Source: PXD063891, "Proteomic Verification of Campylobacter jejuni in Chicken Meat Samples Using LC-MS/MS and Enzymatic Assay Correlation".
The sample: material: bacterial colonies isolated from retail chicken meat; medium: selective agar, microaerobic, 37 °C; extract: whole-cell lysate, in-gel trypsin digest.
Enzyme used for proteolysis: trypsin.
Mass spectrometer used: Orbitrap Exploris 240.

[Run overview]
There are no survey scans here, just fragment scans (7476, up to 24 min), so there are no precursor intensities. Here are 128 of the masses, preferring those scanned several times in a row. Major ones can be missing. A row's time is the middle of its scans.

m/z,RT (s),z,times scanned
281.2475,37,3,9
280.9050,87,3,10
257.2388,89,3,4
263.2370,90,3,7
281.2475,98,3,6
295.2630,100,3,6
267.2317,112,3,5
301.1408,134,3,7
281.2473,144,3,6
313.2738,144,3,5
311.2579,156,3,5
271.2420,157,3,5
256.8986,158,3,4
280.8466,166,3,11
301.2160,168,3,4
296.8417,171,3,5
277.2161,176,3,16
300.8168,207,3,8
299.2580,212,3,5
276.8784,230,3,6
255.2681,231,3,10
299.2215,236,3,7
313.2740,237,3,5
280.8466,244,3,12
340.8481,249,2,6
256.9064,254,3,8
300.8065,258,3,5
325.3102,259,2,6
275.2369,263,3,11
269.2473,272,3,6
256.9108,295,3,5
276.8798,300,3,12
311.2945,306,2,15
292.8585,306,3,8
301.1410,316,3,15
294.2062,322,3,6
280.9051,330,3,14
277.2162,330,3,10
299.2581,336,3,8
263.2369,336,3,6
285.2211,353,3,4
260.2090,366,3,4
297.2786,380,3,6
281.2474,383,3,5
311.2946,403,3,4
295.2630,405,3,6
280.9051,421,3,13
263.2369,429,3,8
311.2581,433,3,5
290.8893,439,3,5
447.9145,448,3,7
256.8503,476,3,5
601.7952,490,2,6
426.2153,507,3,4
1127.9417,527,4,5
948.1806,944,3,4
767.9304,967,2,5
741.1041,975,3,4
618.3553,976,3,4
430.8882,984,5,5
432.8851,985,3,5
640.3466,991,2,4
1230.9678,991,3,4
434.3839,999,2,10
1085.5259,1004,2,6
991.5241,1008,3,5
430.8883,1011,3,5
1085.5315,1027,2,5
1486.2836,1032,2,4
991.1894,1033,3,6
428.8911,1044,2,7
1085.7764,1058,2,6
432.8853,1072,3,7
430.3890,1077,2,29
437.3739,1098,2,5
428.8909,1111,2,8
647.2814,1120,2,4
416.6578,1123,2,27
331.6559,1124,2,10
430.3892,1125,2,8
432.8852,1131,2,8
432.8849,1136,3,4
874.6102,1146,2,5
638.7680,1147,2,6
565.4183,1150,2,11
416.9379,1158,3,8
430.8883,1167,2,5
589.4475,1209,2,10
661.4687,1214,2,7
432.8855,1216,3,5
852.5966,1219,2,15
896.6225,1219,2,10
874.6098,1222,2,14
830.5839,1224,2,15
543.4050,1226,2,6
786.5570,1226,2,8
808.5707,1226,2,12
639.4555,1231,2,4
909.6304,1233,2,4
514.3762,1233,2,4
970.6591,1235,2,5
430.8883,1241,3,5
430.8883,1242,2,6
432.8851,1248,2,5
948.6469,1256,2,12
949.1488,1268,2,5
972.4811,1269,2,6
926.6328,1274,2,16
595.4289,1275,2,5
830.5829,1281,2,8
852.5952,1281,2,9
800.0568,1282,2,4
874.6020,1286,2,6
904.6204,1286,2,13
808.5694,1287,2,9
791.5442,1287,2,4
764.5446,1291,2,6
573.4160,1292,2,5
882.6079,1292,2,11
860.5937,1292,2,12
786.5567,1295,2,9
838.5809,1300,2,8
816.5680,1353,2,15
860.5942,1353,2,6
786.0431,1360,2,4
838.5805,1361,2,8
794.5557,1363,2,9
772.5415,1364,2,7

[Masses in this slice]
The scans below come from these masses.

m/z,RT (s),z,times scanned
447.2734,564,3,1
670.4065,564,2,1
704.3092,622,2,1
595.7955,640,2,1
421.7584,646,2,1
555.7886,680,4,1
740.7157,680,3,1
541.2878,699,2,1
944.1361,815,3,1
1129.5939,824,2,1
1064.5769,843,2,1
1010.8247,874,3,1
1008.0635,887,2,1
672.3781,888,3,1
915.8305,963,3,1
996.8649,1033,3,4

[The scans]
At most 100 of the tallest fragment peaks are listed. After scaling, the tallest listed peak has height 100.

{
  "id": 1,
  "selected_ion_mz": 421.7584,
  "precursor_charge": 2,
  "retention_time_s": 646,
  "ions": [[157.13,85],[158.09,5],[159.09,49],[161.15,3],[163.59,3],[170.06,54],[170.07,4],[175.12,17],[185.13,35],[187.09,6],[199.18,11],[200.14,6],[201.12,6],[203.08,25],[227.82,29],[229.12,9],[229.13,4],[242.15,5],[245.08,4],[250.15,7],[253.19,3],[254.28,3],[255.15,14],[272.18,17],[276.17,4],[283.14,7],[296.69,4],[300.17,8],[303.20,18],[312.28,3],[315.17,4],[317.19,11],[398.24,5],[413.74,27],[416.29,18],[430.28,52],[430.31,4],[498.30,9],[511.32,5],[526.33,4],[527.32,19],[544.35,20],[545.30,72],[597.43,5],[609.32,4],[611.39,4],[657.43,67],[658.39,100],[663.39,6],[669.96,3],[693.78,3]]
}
Candidates: {"ALLDLAAR": "good, 90%"}
Explained peaks: 658.39 is y6; 157.13 is a2; 545.30 is y5; 430.28 is y4; 185.13 is b2; 175.12 is y1; 317.19 is y3; 229.12 is int. LD; 300.17 is y3-NH3; 201.12 is int. LD-CO; 158.09 is y1-NH3; 229.13 is y2-NH3

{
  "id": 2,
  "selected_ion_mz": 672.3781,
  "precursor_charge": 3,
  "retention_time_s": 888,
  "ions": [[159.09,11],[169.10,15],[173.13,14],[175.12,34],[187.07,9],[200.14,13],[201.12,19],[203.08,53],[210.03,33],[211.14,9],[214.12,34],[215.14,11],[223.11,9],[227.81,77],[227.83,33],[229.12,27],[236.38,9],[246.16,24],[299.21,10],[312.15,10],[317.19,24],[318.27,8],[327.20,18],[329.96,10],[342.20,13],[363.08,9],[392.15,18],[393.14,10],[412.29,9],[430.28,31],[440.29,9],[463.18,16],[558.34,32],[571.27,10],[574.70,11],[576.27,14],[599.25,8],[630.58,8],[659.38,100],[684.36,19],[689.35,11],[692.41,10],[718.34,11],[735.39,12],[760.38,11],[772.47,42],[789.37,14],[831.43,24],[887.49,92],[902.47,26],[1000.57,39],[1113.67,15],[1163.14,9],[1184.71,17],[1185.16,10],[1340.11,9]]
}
Candidates: {"AAALLDEFALLDITQLAAR": "firm, 99%"}
Explained peaks: 659.38 is y6; 887.49 is y8; 772.47 is y7; 1000.57 is y9; 175.12 is y1; 214.12 is b3; 558.34 is y5; 430.28 is y4; 229.12 is int. LD; 902.47 is b9; 831.43 is b8; 246.16 is y2; 317.19 is y3; 684.36 is b7; 201.12 is int. LD-CO; 392.15 is int. DEF; 327.20 is b4; 1184.71 is y11; 463.18 is int. DEFA; 1113.67 is y10; 342.20 is int. LLD; 215.14 is int. IT; 299.21 is a4; 440.29 is b5; 412.29 is a5

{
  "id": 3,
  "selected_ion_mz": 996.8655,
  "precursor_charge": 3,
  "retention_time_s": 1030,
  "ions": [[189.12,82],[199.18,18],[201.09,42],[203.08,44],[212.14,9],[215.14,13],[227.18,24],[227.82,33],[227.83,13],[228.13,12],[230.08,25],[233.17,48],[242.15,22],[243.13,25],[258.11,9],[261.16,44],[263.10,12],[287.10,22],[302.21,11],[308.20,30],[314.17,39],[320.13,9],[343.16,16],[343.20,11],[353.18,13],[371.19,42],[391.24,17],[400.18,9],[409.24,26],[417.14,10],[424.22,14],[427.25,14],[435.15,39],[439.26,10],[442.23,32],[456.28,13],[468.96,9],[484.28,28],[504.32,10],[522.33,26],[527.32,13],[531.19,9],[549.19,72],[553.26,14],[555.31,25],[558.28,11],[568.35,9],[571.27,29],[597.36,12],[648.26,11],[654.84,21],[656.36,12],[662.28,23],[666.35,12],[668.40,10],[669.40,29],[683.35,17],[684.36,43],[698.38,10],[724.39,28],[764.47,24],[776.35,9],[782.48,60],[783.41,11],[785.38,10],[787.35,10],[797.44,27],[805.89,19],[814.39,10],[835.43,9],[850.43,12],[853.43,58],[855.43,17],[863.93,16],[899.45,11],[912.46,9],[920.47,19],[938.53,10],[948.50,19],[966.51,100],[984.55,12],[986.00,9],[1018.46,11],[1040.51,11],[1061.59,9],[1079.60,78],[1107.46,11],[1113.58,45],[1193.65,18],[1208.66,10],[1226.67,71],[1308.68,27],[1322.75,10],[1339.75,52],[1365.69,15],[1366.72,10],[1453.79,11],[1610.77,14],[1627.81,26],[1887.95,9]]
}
Candidates: {"FLPPLTISDELLNDAFDVLEAGLAELLG picked at isotope +3": "good, 90%"}
Explained peaks: 189.12 is y2; 1226.67 is b11; 782.48 is b7; 1339.75 is b12; 233.17 is a2; 1113.58 is b10; 261.16 is b2; 371.19 is int. LEAG; 314.17 is int. LEA; 308.20 is int. LPP; 669.40 is b6; 484.28 is y5-H2O; 409.24 is int. PPLT; 522.33 is int. PPLTI; 764.47 is b7-H2O; 242.15 is int. AGL; 343.16 is int. LND; 427.25 is int. LAEL; 597.36 is y6-H2O; 302.21 is y3; 1453.79 is b13; 1208.66 is b11-H2O; 258.11 is int. EAG; 568.35 is b5

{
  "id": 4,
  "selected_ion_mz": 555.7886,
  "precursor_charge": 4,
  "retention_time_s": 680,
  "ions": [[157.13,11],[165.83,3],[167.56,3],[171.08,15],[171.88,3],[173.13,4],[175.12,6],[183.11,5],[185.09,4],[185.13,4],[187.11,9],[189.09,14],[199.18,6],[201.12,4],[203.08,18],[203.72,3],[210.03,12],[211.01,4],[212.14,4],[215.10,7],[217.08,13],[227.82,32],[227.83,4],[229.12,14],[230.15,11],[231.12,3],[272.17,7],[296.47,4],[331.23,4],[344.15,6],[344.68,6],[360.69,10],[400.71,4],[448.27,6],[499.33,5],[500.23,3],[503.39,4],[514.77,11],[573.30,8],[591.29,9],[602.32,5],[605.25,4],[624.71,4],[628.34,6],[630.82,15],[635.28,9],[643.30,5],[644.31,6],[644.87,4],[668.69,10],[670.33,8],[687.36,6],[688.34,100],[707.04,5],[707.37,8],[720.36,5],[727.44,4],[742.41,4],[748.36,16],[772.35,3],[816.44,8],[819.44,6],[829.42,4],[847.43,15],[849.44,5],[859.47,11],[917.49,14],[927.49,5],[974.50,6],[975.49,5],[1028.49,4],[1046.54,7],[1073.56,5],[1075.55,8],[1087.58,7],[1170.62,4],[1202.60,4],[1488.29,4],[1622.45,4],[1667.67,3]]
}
Candidates: {"TDFDRLVLDVETKPSMTPR": "firm, 99%"}
Explained peaks: 688.34 is y6; 748.36 is b6; 630.82 is y11²⁺; 847.43 is b7; 189.09 is a2; 229.12 is int. LD; 917.49 is y8; 217.08 is b2; 230.15 is int. TK; 514.77 is y9-H2O²⁺; 668.69 is y17³⁺; 635.28 is b5; 187.11 is int. DV-CO; 591.29 is y5; 707.37 is y18³⁺ isotope; 573.30 is y10²⁺; 1075.55 is b9; 816.44 is y7; 670.33 is y6-H2O; 272.17 is y2; 1046.54 is y9; 215.10 is int. DV; 687.36 is y12²⁺; 344.15 is int. DVE; 344.68 is y6²⁺; 175.12 is y1; 819.44 is a7; 707.04 is y18³⁺; 185.09 is int. PS; 212.14 is int. TK-H2O; 829.42 is b7-H2O; 201.12 is int. LD-CO

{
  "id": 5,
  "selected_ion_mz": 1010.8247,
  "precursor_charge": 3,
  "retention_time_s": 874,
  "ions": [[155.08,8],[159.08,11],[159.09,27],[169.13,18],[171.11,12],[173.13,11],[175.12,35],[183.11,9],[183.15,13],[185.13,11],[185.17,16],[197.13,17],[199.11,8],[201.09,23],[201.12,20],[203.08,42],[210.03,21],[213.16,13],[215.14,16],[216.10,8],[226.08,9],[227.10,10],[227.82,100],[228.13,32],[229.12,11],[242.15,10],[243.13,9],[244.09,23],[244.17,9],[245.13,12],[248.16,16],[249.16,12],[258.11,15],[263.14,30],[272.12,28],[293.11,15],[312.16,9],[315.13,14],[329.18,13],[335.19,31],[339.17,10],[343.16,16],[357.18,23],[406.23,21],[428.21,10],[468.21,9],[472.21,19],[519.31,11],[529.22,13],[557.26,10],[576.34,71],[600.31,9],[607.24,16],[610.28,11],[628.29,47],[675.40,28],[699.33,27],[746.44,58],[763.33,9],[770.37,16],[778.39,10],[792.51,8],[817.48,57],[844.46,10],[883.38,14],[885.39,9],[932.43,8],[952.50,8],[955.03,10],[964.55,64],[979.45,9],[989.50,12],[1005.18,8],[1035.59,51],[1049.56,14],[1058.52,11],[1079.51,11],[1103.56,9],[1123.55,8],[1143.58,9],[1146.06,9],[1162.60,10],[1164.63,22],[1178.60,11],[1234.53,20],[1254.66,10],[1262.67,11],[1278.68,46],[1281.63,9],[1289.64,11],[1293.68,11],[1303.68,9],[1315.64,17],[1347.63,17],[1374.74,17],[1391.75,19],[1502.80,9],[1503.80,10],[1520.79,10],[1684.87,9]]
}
Candidates: {"AAEAEGVAADSFDLYEINEAFAAVGLASTK": "firm, 99%"}
Explained peaks: 576.34 is y6; 964.55 is y10; 746.44 is y8; 817.48 is y9; 1035.59 is y11; 628.29 is b7; 1278.68 is y13; 228.13 is int. IN; 335.19 is y3; 675.40 is y7; 272.12 is b3; 699.33 is b8; 159.09 is y3-H2O²⁺; 201.09 is int. AE; 244.09 is int. NE; 357.18 is int. EIN; 1164.63 is y12; 406.23 is y4; 201.12 is int. DL-CO; 1234.53 is b13; 1391.75 is y14; 472.21 is b5; 1347.63 is b14; 1374.74 is y14-NH3; 343.16 is b4; 215.14 is int. EI-CO; 248.16 is y2; 770.37 is b9; 258.11 is int. AEG; 293.11 is int. YE; 315.13 is int. NEA; 329.18 is int. GLAS; 529.22 is b6; 171.11 is int. VA; 185.13 is int. LA; 519.31 is y5; 229.12 is int. DL; 610.28 is b7-H2O; 159.08 is int. AS; 242.15 is int. VAA; 1520.79 is y15; 1503.80 is y15-H2O isotope; 339.17 is int. EIN-H2O; 428.21 is int. INEA; 243.13 is int. EI; 1502.80 is y15-H2O; 226.08 is int. NE-H2O; 885.39 is b10; 216.10 is int. NE-CO

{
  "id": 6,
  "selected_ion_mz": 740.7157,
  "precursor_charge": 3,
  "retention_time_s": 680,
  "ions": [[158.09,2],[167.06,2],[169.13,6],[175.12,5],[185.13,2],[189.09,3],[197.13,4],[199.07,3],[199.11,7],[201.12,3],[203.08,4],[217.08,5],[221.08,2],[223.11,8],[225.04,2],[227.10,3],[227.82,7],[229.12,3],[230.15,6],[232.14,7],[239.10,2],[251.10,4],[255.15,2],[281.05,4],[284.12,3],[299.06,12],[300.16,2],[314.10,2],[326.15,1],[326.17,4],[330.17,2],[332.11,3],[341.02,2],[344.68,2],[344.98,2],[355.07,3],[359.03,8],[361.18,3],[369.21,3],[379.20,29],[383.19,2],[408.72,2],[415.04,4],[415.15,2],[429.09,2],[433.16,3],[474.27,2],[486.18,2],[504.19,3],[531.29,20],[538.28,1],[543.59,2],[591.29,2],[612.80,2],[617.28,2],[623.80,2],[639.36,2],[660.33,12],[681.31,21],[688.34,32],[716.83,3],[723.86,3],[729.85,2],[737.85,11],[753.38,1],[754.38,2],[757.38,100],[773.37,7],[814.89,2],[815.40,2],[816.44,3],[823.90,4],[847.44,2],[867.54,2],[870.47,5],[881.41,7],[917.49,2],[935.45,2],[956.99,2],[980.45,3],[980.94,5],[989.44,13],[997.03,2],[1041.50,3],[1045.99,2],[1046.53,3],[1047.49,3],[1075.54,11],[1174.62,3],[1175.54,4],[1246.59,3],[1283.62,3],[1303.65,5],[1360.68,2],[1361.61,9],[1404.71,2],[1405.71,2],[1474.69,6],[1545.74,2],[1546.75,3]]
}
The same neutral mass as scan 4, in a different charge state and at about the same time. Recurring here: that scan's b9, y1, y5, y6, y6²⁺, y7, y8 and y9.
Candidates: {"TDFDRLVLDVETKPSMTPR": "firm, 98%"}
Explained peaks: 688.34 is y6; 1075.54 is b9; 217.08 is b2; 175.12 is y1; 1303.65 is b11; 199.07 is b2-H2O; 189.09 is a2; 1046.53 is y9; 1174.62 is b10; 816.44 is y7; 344.68 is y6²⁺; 1405.71 is b12 isotope; 408.72 is y7²⁺; 847.44 is b7; 591.29 is y5; 917.49 is y8; 158.09 is y1-NH3; 255.15 is y2-NH3; 1404.71 is b12; 617.28 is b5-H2O; 538.28 is b9²⁺

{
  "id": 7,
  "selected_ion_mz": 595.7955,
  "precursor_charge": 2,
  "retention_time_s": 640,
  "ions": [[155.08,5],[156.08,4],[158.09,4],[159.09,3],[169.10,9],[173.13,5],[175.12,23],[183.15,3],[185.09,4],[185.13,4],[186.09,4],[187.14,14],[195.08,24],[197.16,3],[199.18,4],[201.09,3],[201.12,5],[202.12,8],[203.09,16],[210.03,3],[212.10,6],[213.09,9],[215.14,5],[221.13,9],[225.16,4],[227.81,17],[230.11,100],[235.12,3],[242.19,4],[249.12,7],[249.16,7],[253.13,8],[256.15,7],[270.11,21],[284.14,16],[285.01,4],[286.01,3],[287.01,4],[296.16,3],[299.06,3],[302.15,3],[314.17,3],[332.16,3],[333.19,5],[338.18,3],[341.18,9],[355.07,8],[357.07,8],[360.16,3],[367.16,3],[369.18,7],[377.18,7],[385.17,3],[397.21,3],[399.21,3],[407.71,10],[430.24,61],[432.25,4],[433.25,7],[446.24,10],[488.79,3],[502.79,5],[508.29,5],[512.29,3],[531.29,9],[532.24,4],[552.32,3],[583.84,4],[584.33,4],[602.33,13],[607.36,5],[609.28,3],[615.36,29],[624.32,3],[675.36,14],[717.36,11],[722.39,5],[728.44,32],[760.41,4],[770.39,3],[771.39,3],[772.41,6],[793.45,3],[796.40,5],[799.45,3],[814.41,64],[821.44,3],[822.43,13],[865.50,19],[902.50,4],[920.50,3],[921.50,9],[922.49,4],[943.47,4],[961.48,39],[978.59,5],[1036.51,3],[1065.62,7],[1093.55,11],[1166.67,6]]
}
Candidates: {"TQFPDATPWK": "firm, 99%"}
Explained peaks: 230.11 is b2; 814.41 is y7; 430.24 is y3; 961.48 is y8; 602.33 is y5; 717.36 is y6; 407.71 is y7²⁺; 531.29 is y4; 213.09 is b2-NH3; 202.12 is a2; 377.18 is b3; 212.10 is b2-H2O; 796.40 is y7-H2O; 333.19 is y2; 943.47 is y8-H2O; 159.09 is imm. W; 385.17 is int. PDAT; 360.16 is b3-NH3
Likely co-fragmented peptide: KLTFETSLHLGNGIVR, 3+, precursor 595.67. Ions: 175.12 is y1; 242.19 is b2; 615.36 is y6; 728.44 is y7; 865.50 is y8; 978.59 is y9; 1065.62 is y10

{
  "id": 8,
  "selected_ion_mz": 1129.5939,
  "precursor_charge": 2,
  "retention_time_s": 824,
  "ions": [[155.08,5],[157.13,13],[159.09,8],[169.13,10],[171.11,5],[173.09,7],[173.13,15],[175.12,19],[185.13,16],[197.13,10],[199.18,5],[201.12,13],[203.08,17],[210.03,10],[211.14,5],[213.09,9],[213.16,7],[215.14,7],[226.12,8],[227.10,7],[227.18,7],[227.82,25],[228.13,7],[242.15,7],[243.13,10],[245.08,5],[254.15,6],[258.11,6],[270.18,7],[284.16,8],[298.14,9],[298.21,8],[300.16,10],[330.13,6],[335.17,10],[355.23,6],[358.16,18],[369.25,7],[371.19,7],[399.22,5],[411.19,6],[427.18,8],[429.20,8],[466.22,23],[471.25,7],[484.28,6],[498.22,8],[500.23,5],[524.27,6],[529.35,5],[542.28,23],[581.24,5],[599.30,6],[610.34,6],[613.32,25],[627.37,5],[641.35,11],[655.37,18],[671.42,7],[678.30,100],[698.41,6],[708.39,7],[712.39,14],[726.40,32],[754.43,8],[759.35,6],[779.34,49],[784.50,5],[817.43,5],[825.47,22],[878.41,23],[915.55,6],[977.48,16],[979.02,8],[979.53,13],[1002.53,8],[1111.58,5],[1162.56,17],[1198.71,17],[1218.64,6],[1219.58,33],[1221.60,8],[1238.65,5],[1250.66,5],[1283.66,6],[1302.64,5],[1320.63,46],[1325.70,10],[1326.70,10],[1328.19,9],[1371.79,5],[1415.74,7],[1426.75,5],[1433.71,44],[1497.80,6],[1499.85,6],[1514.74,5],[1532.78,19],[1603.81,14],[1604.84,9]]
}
Candidates: {"AILEDLAVLTGGQVVTPDMGMK": "firm, 99%"}
Explained peaks: 678.30 is y6; 779.34 is y7; 1320.63 is y13; 1433.71 is y14; 1219.58 is y12; 726.40 is b7; 466.22 is y4; 878.41 is y8; 542.28 is b5; 825.47 is b8; 1532.78 is y15; 358.16 is int. LED; 655.37 is b6; 1162.56 is y11; 185.13 is b2; 977.48 is y9; 173.13 is int. VT-CO; 1603.81 is y16; 157.13 is a2; 201.12 is int. VT; 197.13 is int. LT-H2O; 335.17 is y3; 243.13 is int. LE; 300.16 is int. DLA; 213.09 is int. PD; 429.20 is int. EDLA; 298.21 is b3; 228.13 is int. QV; 708.39 is b7-H2O; 215.14 is int. LT; 213.16 is int. VL; 227.18 is int. IL; 471.25 is int. ILED; 524.27 is b5-H2O; 698.41 is a7; 245.08 is int. ED; 581.24 is y5; 199.18 is int. IL-CO; 399.22 is int. DLAV; 627.37 is a6; 171.11 is int. AV

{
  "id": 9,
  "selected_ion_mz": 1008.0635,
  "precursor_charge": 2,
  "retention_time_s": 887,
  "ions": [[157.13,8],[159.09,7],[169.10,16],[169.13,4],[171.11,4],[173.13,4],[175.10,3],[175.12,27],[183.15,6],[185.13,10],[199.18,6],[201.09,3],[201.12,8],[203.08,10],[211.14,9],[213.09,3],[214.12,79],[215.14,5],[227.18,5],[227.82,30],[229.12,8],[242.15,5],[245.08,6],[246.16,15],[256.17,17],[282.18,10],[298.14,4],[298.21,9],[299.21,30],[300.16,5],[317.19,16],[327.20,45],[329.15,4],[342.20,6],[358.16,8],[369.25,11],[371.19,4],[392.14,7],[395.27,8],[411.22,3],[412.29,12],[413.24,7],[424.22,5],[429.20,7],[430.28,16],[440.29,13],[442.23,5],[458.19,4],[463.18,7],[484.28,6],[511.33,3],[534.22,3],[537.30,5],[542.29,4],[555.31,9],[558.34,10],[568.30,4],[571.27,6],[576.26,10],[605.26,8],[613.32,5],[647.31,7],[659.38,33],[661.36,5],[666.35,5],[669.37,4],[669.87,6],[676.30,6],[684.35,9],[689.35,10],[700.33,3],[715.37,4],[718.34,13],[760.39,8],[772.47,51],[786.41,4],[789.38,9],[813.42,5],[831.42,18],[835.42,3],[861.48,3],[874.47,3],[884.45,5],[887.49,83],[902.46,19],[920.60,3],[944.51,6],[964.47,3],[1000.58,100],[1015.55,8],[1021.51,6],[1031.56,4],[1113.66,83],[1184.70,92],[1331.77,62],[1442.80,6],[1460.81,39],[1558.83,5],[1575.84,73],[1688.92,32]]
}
The same neutral mass as scan 2, at another charge and at about the same time. The peaks in common include scan 2's y4, y5, y6, y7, y8, y9, y10 and y11.
Candidates: {"AAALLDEFALLDITQLAAR": "firm, 99%"}
Explained peaks: 1000.58 is y9; 1184.70 is y11; 1113.66 is y10; 887.49 is y8; 214.12 is b3; 1575.84 is y14; 1331.77 is y12; 772.47 is y7; 327.20 is b4; 1460.81 is y13; 659.38 is y6; 1688.92 is y15; 299.21 is a4; 175.12 is y1; 902.46 is b9; 831.42 is b8; 256.17 is int. AAL; 317.19 is y3; 430.28 is y4; 246.16 is y2; 440.29 is b5; 412.29 is a5; 369.25 is int. AALL; 185.13 is int. AL; 558.34 is y5; 684.35 is b7; 555.31 is b6; 298.21 is int. ALL; 201.12 is int. LD-CO; 157.13 is int. AL-CO; 358.16 is int. LDE; 1015.55 is b10; 229.12 is int. LD; 413.24 is int. ALLD; 392.14 is int. DEF; 463.18 is int. DEFA; 245.08 is int. DE; 342.20 is int. LLD; 1442.80 is y13-H2O; 199.18 is int. LL-CO; 227.18 is int. LL; 242.15 is int. QL; 813.42 is b8-H2O; 666.35 is b7-H2O; 537.30 is b6-H2O; 884.45 is b9-H2O; 215.14 is int. IT

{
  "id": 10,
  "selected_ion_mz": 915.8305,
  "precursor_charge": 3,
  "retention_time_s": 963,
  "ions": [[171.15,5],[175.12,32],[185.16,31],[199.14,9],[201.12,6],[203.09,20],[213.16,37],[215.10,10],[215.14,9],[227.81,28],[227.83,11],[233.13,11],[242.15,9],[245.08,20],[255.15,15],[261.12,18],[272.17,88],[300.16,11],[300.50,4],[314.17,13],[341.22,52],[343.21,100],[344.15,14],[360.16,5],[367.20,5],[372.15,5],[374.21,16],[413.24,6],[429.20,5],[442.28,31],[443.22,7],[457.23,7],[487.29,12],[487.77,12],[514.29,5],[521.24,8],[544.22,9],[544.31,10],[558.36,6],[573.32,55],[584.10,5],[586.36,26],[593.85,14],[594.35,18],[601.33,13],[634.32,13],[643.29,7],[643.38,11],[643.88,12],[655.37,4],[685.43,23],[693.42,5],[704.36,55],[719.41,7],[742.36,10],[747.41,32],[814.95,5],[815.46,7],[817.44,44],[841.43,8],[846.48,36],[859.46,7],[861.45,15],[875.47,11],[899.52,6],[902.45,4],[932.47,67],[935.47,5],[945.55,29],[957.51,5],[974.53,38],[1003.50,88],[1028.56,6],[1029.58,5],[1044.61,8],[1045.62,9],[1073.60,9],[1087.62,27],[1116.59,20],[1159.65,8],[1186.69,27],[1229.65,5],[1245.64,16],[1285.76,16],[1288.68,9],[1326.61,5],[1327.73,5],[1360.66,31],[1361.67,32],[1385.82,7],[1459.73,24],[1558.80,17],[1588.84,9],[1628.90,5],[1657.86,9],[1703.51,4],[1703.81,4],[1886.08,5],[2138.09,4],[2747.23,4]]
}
Candidates: none found

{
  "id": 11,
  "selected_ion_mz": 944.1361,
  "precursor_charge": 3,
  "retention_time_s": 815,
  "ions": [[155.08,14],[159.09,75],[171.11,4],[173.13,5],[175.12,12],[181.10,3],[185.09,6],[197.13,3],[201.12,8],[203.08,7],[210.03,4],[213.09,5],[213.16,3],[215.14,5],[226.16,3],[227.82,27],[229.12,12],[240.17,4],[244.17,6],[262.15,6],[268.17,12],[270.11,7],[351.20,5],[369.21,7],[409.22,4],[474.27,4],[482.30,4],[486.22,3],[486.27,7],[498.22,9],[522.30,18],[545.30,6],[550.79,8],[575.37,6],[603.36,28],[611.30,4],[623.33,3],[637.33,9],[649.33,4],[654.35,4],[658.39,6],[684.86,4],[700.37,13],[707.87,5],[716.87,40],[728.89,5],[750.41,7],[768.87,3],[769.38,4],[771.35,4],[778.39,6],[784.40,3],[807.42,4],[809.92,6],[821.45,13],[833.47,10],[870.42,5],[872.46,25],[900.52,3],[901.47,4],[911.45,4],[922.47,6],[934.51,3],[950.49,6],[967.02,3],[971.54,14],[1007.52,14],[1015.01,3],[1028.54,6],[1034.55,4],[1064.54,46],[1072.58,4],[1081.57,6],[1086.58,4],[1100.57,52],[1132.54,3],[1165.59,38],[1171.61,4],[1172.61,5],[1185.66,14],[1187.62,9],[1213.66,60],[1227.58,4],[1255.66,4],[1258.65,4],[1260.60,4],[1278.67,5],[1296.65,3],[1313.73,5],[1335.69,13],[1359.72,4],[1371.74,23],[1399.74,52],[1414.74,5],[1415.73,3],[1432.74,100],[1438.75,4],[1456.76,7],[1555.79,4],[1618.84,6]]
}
Candidates: {"VTDPATGEVVEEFPTATDAEILAALDR": "good, 90%"}
Explained peaks: 1165.59 is y22-NH3²⁺; 971.54 is y9; 175.12 is y1; 1187.62 is y11; 201.12 is b2; 1456.76 is y14; 658.39 is y6; 922.47 is y17-H2O²⁺; 545.30 is y5; 870.42 is b9; 173.13 is a2; 728.89 is y14²⁺; 1227.58 is b12; 474.27 is y4; 1258.65 is y12; 1359.72 is y13; 1086.58 is y10; 1438.75 is y14-H2O; 771.35 is b8; 900.52 is y8
Likely co-fragmented peptide: KGIYPNLDYPSGPAYHLMGFDTEQFTPIFVMAR, 4+, precursor 944.71. Ions: 623.33 is y5; 833.47 is y7; 901.47 is b8; 1064.54 is b9

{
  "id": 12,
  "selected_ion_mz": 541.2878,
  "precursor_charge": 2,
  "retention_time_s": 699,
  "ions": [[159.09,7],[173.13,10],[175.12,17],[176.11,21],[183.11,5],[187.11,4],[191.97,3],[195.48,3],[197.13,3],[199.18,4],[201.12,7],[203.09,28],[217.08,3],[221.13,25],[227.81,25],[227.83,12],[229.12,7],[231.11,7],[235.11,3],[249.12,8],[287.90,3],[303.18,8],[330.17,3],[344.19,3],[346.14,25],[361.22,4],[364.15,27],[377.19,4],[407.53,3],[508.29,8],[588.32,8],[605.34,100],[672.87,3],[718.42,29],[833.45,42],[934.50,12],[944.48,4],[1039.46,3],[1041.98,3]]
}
Candidates: {"FTDLPFSVR": "firm, 99%"}
Explained peaks: 605.34 is y5; 833.45 is y7; 718.42 is y6; 364.15 is b3; 221.13 is a2; 346.14 is b3-H2O; 175.12 is y1; 934.50 is y8; 303.18 is y5²⁺; 508.29 is y4; 249.12 is b2; 588.32 is y5-NH3; 229.12 is int. DL; 231.11 is b2-H2O; 201.12 is int. DL-CO; 187.11 is int. SV; 361.22 is y3; 330.17 is int. TDL; 217.08 is int. TD; 344.19 is y3-NH3; 235.11 is int. FS

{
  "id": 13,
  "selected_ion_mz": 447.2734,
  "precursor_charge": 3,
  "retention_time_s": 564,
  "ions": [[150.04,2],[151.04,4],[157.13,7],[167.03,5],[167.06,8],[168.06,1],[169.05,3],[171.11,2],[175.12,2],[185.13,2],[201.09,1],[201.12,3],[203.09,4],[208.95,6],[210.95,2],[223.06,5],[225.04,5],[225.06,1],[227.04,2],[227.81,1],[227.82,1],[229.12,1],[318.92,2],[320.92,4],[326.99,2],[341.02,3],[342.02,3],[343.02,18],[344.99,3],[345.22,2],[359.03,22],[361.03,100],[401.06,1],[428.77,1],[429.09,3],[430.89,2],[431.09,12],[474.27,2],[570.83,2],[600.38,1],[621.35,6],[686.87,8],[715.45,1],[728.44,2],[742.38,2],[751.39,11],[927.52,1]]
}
Candidates: {"AIAEVKQAILQR": "good, 90%"}
Explained peaks: 157.13 is a2; 185.13 is b2; 175.12 is y1; 728.44 is y6; 428.77 is y7²⁺; 600.38 is y5

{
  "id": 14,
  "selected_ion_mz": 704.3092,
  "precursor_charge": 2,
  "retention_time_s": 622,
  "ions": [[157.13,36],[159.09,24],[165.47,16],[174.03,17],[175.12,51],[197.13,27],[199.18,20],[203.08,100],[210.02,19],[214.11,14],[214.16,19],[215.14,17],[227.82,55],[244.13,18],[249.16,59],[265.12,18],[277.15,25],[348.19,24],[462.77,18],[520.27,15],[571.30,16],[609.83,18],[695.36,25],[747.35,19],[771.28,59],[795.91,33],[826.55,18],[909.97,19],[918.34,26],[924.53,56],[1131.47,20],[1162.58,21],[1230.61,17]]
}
Candidates: unknown

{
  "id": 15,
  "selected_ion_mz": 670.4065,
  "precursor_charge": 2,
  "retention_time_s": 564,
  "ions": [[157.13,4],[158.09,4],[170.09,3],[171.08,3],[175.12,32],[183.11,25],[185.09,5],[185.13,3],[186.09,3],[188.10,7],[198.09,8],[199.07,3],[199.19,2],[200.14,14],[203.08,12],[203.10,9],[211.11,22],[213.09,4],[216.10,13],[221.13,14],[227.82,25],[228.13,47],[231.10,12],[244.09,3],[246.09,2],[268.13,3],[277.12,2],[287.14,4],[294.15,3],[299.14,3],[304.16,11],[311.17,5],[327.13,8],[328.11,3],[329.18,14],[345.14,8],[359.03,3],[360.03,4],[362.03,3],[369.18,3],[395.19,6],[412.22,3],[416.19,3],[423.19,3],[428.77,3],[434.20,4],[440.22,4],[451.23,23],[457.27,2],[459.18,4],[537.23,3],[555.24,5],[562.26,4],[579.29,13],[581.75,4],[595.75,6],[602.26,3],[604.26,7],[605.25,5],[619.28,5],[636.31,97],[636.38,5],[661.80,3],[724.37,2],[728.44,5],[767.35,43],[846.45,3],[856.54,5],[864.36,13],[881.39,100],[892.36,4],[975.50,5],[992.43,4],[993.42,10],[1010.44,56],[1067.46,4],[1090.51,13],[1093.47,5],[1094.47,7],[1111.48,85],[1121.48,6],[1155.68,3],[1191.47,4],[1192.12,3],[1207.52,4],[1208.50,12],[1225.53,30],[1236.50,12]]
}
The same neutral mass as scan 13, at another charge and at about the same time. Shared peaks include scan 13's b2, y1, y6 and y7²⁺.
Candidates: {"AIAEVKQAILQR": "good, 90%"}
Explained peaks: 175.12 is y1; 856.54 is y7; 728.44 is y6; 158.09 is y1-NH3; 157.13 is a2; 428.77 is y7²⁺; 185.13 is b2; 1155.68 is y10
Likely co-fragmented peptide: INTENMGQFER, 2+, precursor 669.81. Ions: 228.13 is b2; 304.16 is y2; 329.18 is b3; 451.23 is y3; 579.29 is y4; 636.31 is y5; 767.35 is y6; 881.39 is y7; 1010.44 is y8; 1111.48 is y9; 1225.53 is y10

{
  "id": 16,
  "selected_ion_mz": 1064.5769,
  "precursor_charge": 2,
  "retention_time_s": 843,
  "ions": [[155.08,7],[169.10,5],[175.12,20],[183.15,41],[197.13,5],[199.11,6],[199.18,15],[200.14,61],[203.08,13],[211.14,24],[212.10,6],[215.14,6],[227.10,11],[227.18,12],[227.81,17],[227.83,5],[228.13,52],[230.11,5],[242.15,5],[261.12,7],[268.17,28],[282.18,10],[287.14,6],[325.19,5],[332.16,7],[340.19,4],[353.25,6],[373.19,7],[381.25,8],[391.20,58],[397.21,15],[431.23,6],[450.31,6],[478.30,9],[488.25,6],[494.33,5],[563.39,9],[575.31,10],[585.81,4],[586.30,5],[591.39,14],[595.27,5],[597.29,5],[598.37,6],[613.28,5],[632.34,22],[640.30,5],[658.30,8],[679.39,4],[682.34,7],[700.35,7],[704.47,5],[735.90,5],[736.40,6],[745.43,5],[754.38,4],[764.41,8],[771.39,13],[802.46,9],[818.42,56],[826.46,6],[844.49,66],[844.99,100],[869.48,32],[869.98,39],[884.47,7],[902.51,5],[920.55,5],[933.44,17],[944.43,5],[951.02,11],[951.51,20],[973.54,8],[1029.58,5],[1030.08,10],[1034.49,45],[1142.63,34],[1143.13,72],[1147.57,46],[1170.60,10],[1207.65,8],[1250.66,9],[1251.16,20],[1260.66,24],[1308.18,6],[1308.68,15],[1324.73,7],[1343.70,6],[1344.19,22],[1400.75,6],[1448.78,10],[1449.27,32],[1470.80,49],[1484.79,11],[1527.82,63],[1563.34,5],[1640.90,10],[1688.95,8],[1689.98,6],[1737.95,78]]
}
Candidates: {"NLYPIGPLLLTDWGPTTTR": "firm, 99%"}
Explained peaks: 1737.95 is y16; 1527.82 is y14; 200.14 is a2; 391.20 is b3; 818.42 is y7; 228.13 is b2; 1470.80 is y13; 1147.57 is y10; 1034.49 is y9; 183.15 is int. PI-CO; 869.98 is y16²⁺ isotope; 869.48 is y16²⁺; 268.17 is int. PIG; 1260.66 is y11; 211.14 is int. PI; 632.34 is y6; 175.12 is y1; 951.51 is y17²⁺ isotope; 933.44 is y8; 199.18 is int. LL-CO; 591.39 is int. PIGPLL; 227.18 is int. LL; 951.02 is y17²⁺; 1640.90 is y15; 575.31 is y5; 478.30 is int. PIGPL; 381.25 is int. IGPL; 764.41 is y14²⁺; 155.08 is int. GP; 261.12 is int. YP; 373.19 is b3-H2O; 215.14 is int. LT; 431.23 is int. YPIG; 736.40 is y13²⁺ isotope; 488.25 is b4; 199.11 is int. PT; 735.90 is y13²⁺; 197.13 is int. LT-H2O

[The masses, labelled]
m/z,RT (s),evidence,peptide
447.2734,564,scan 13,AIAEVKQAILQR
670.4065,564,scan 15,AIAEVKQAILQR
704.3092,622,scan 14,unassigned
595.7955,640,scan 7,TQFPDATPWK
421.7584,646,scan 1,ALLDLAAR
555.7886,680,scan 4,TDFDRLVLDVETKPSMTPR
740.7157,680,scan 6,TDFDRLVLDVETKPSMTPR
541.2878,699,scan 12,FTDLPFSVR
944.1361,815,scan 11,VTDPATGEVVEEFPTATDAEILAALDR
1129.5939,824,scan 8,AILEDLAVLTGGQVVTPDMGMK
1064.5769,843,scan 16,NLYPIGPLLLTDWGPTTTR
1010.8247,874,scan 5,AAEAEGVAADSFDLYEINEAFAAVGLASTK
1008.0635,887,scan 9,AAALLDEFALLDITQLAAR
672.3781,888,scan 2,AAALLDEFALLDITQLAAR
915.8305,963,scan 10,unassigned
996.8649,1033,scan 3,FLPPLTISDELLNDAFDVLEAGLAELLG picked at isotope +3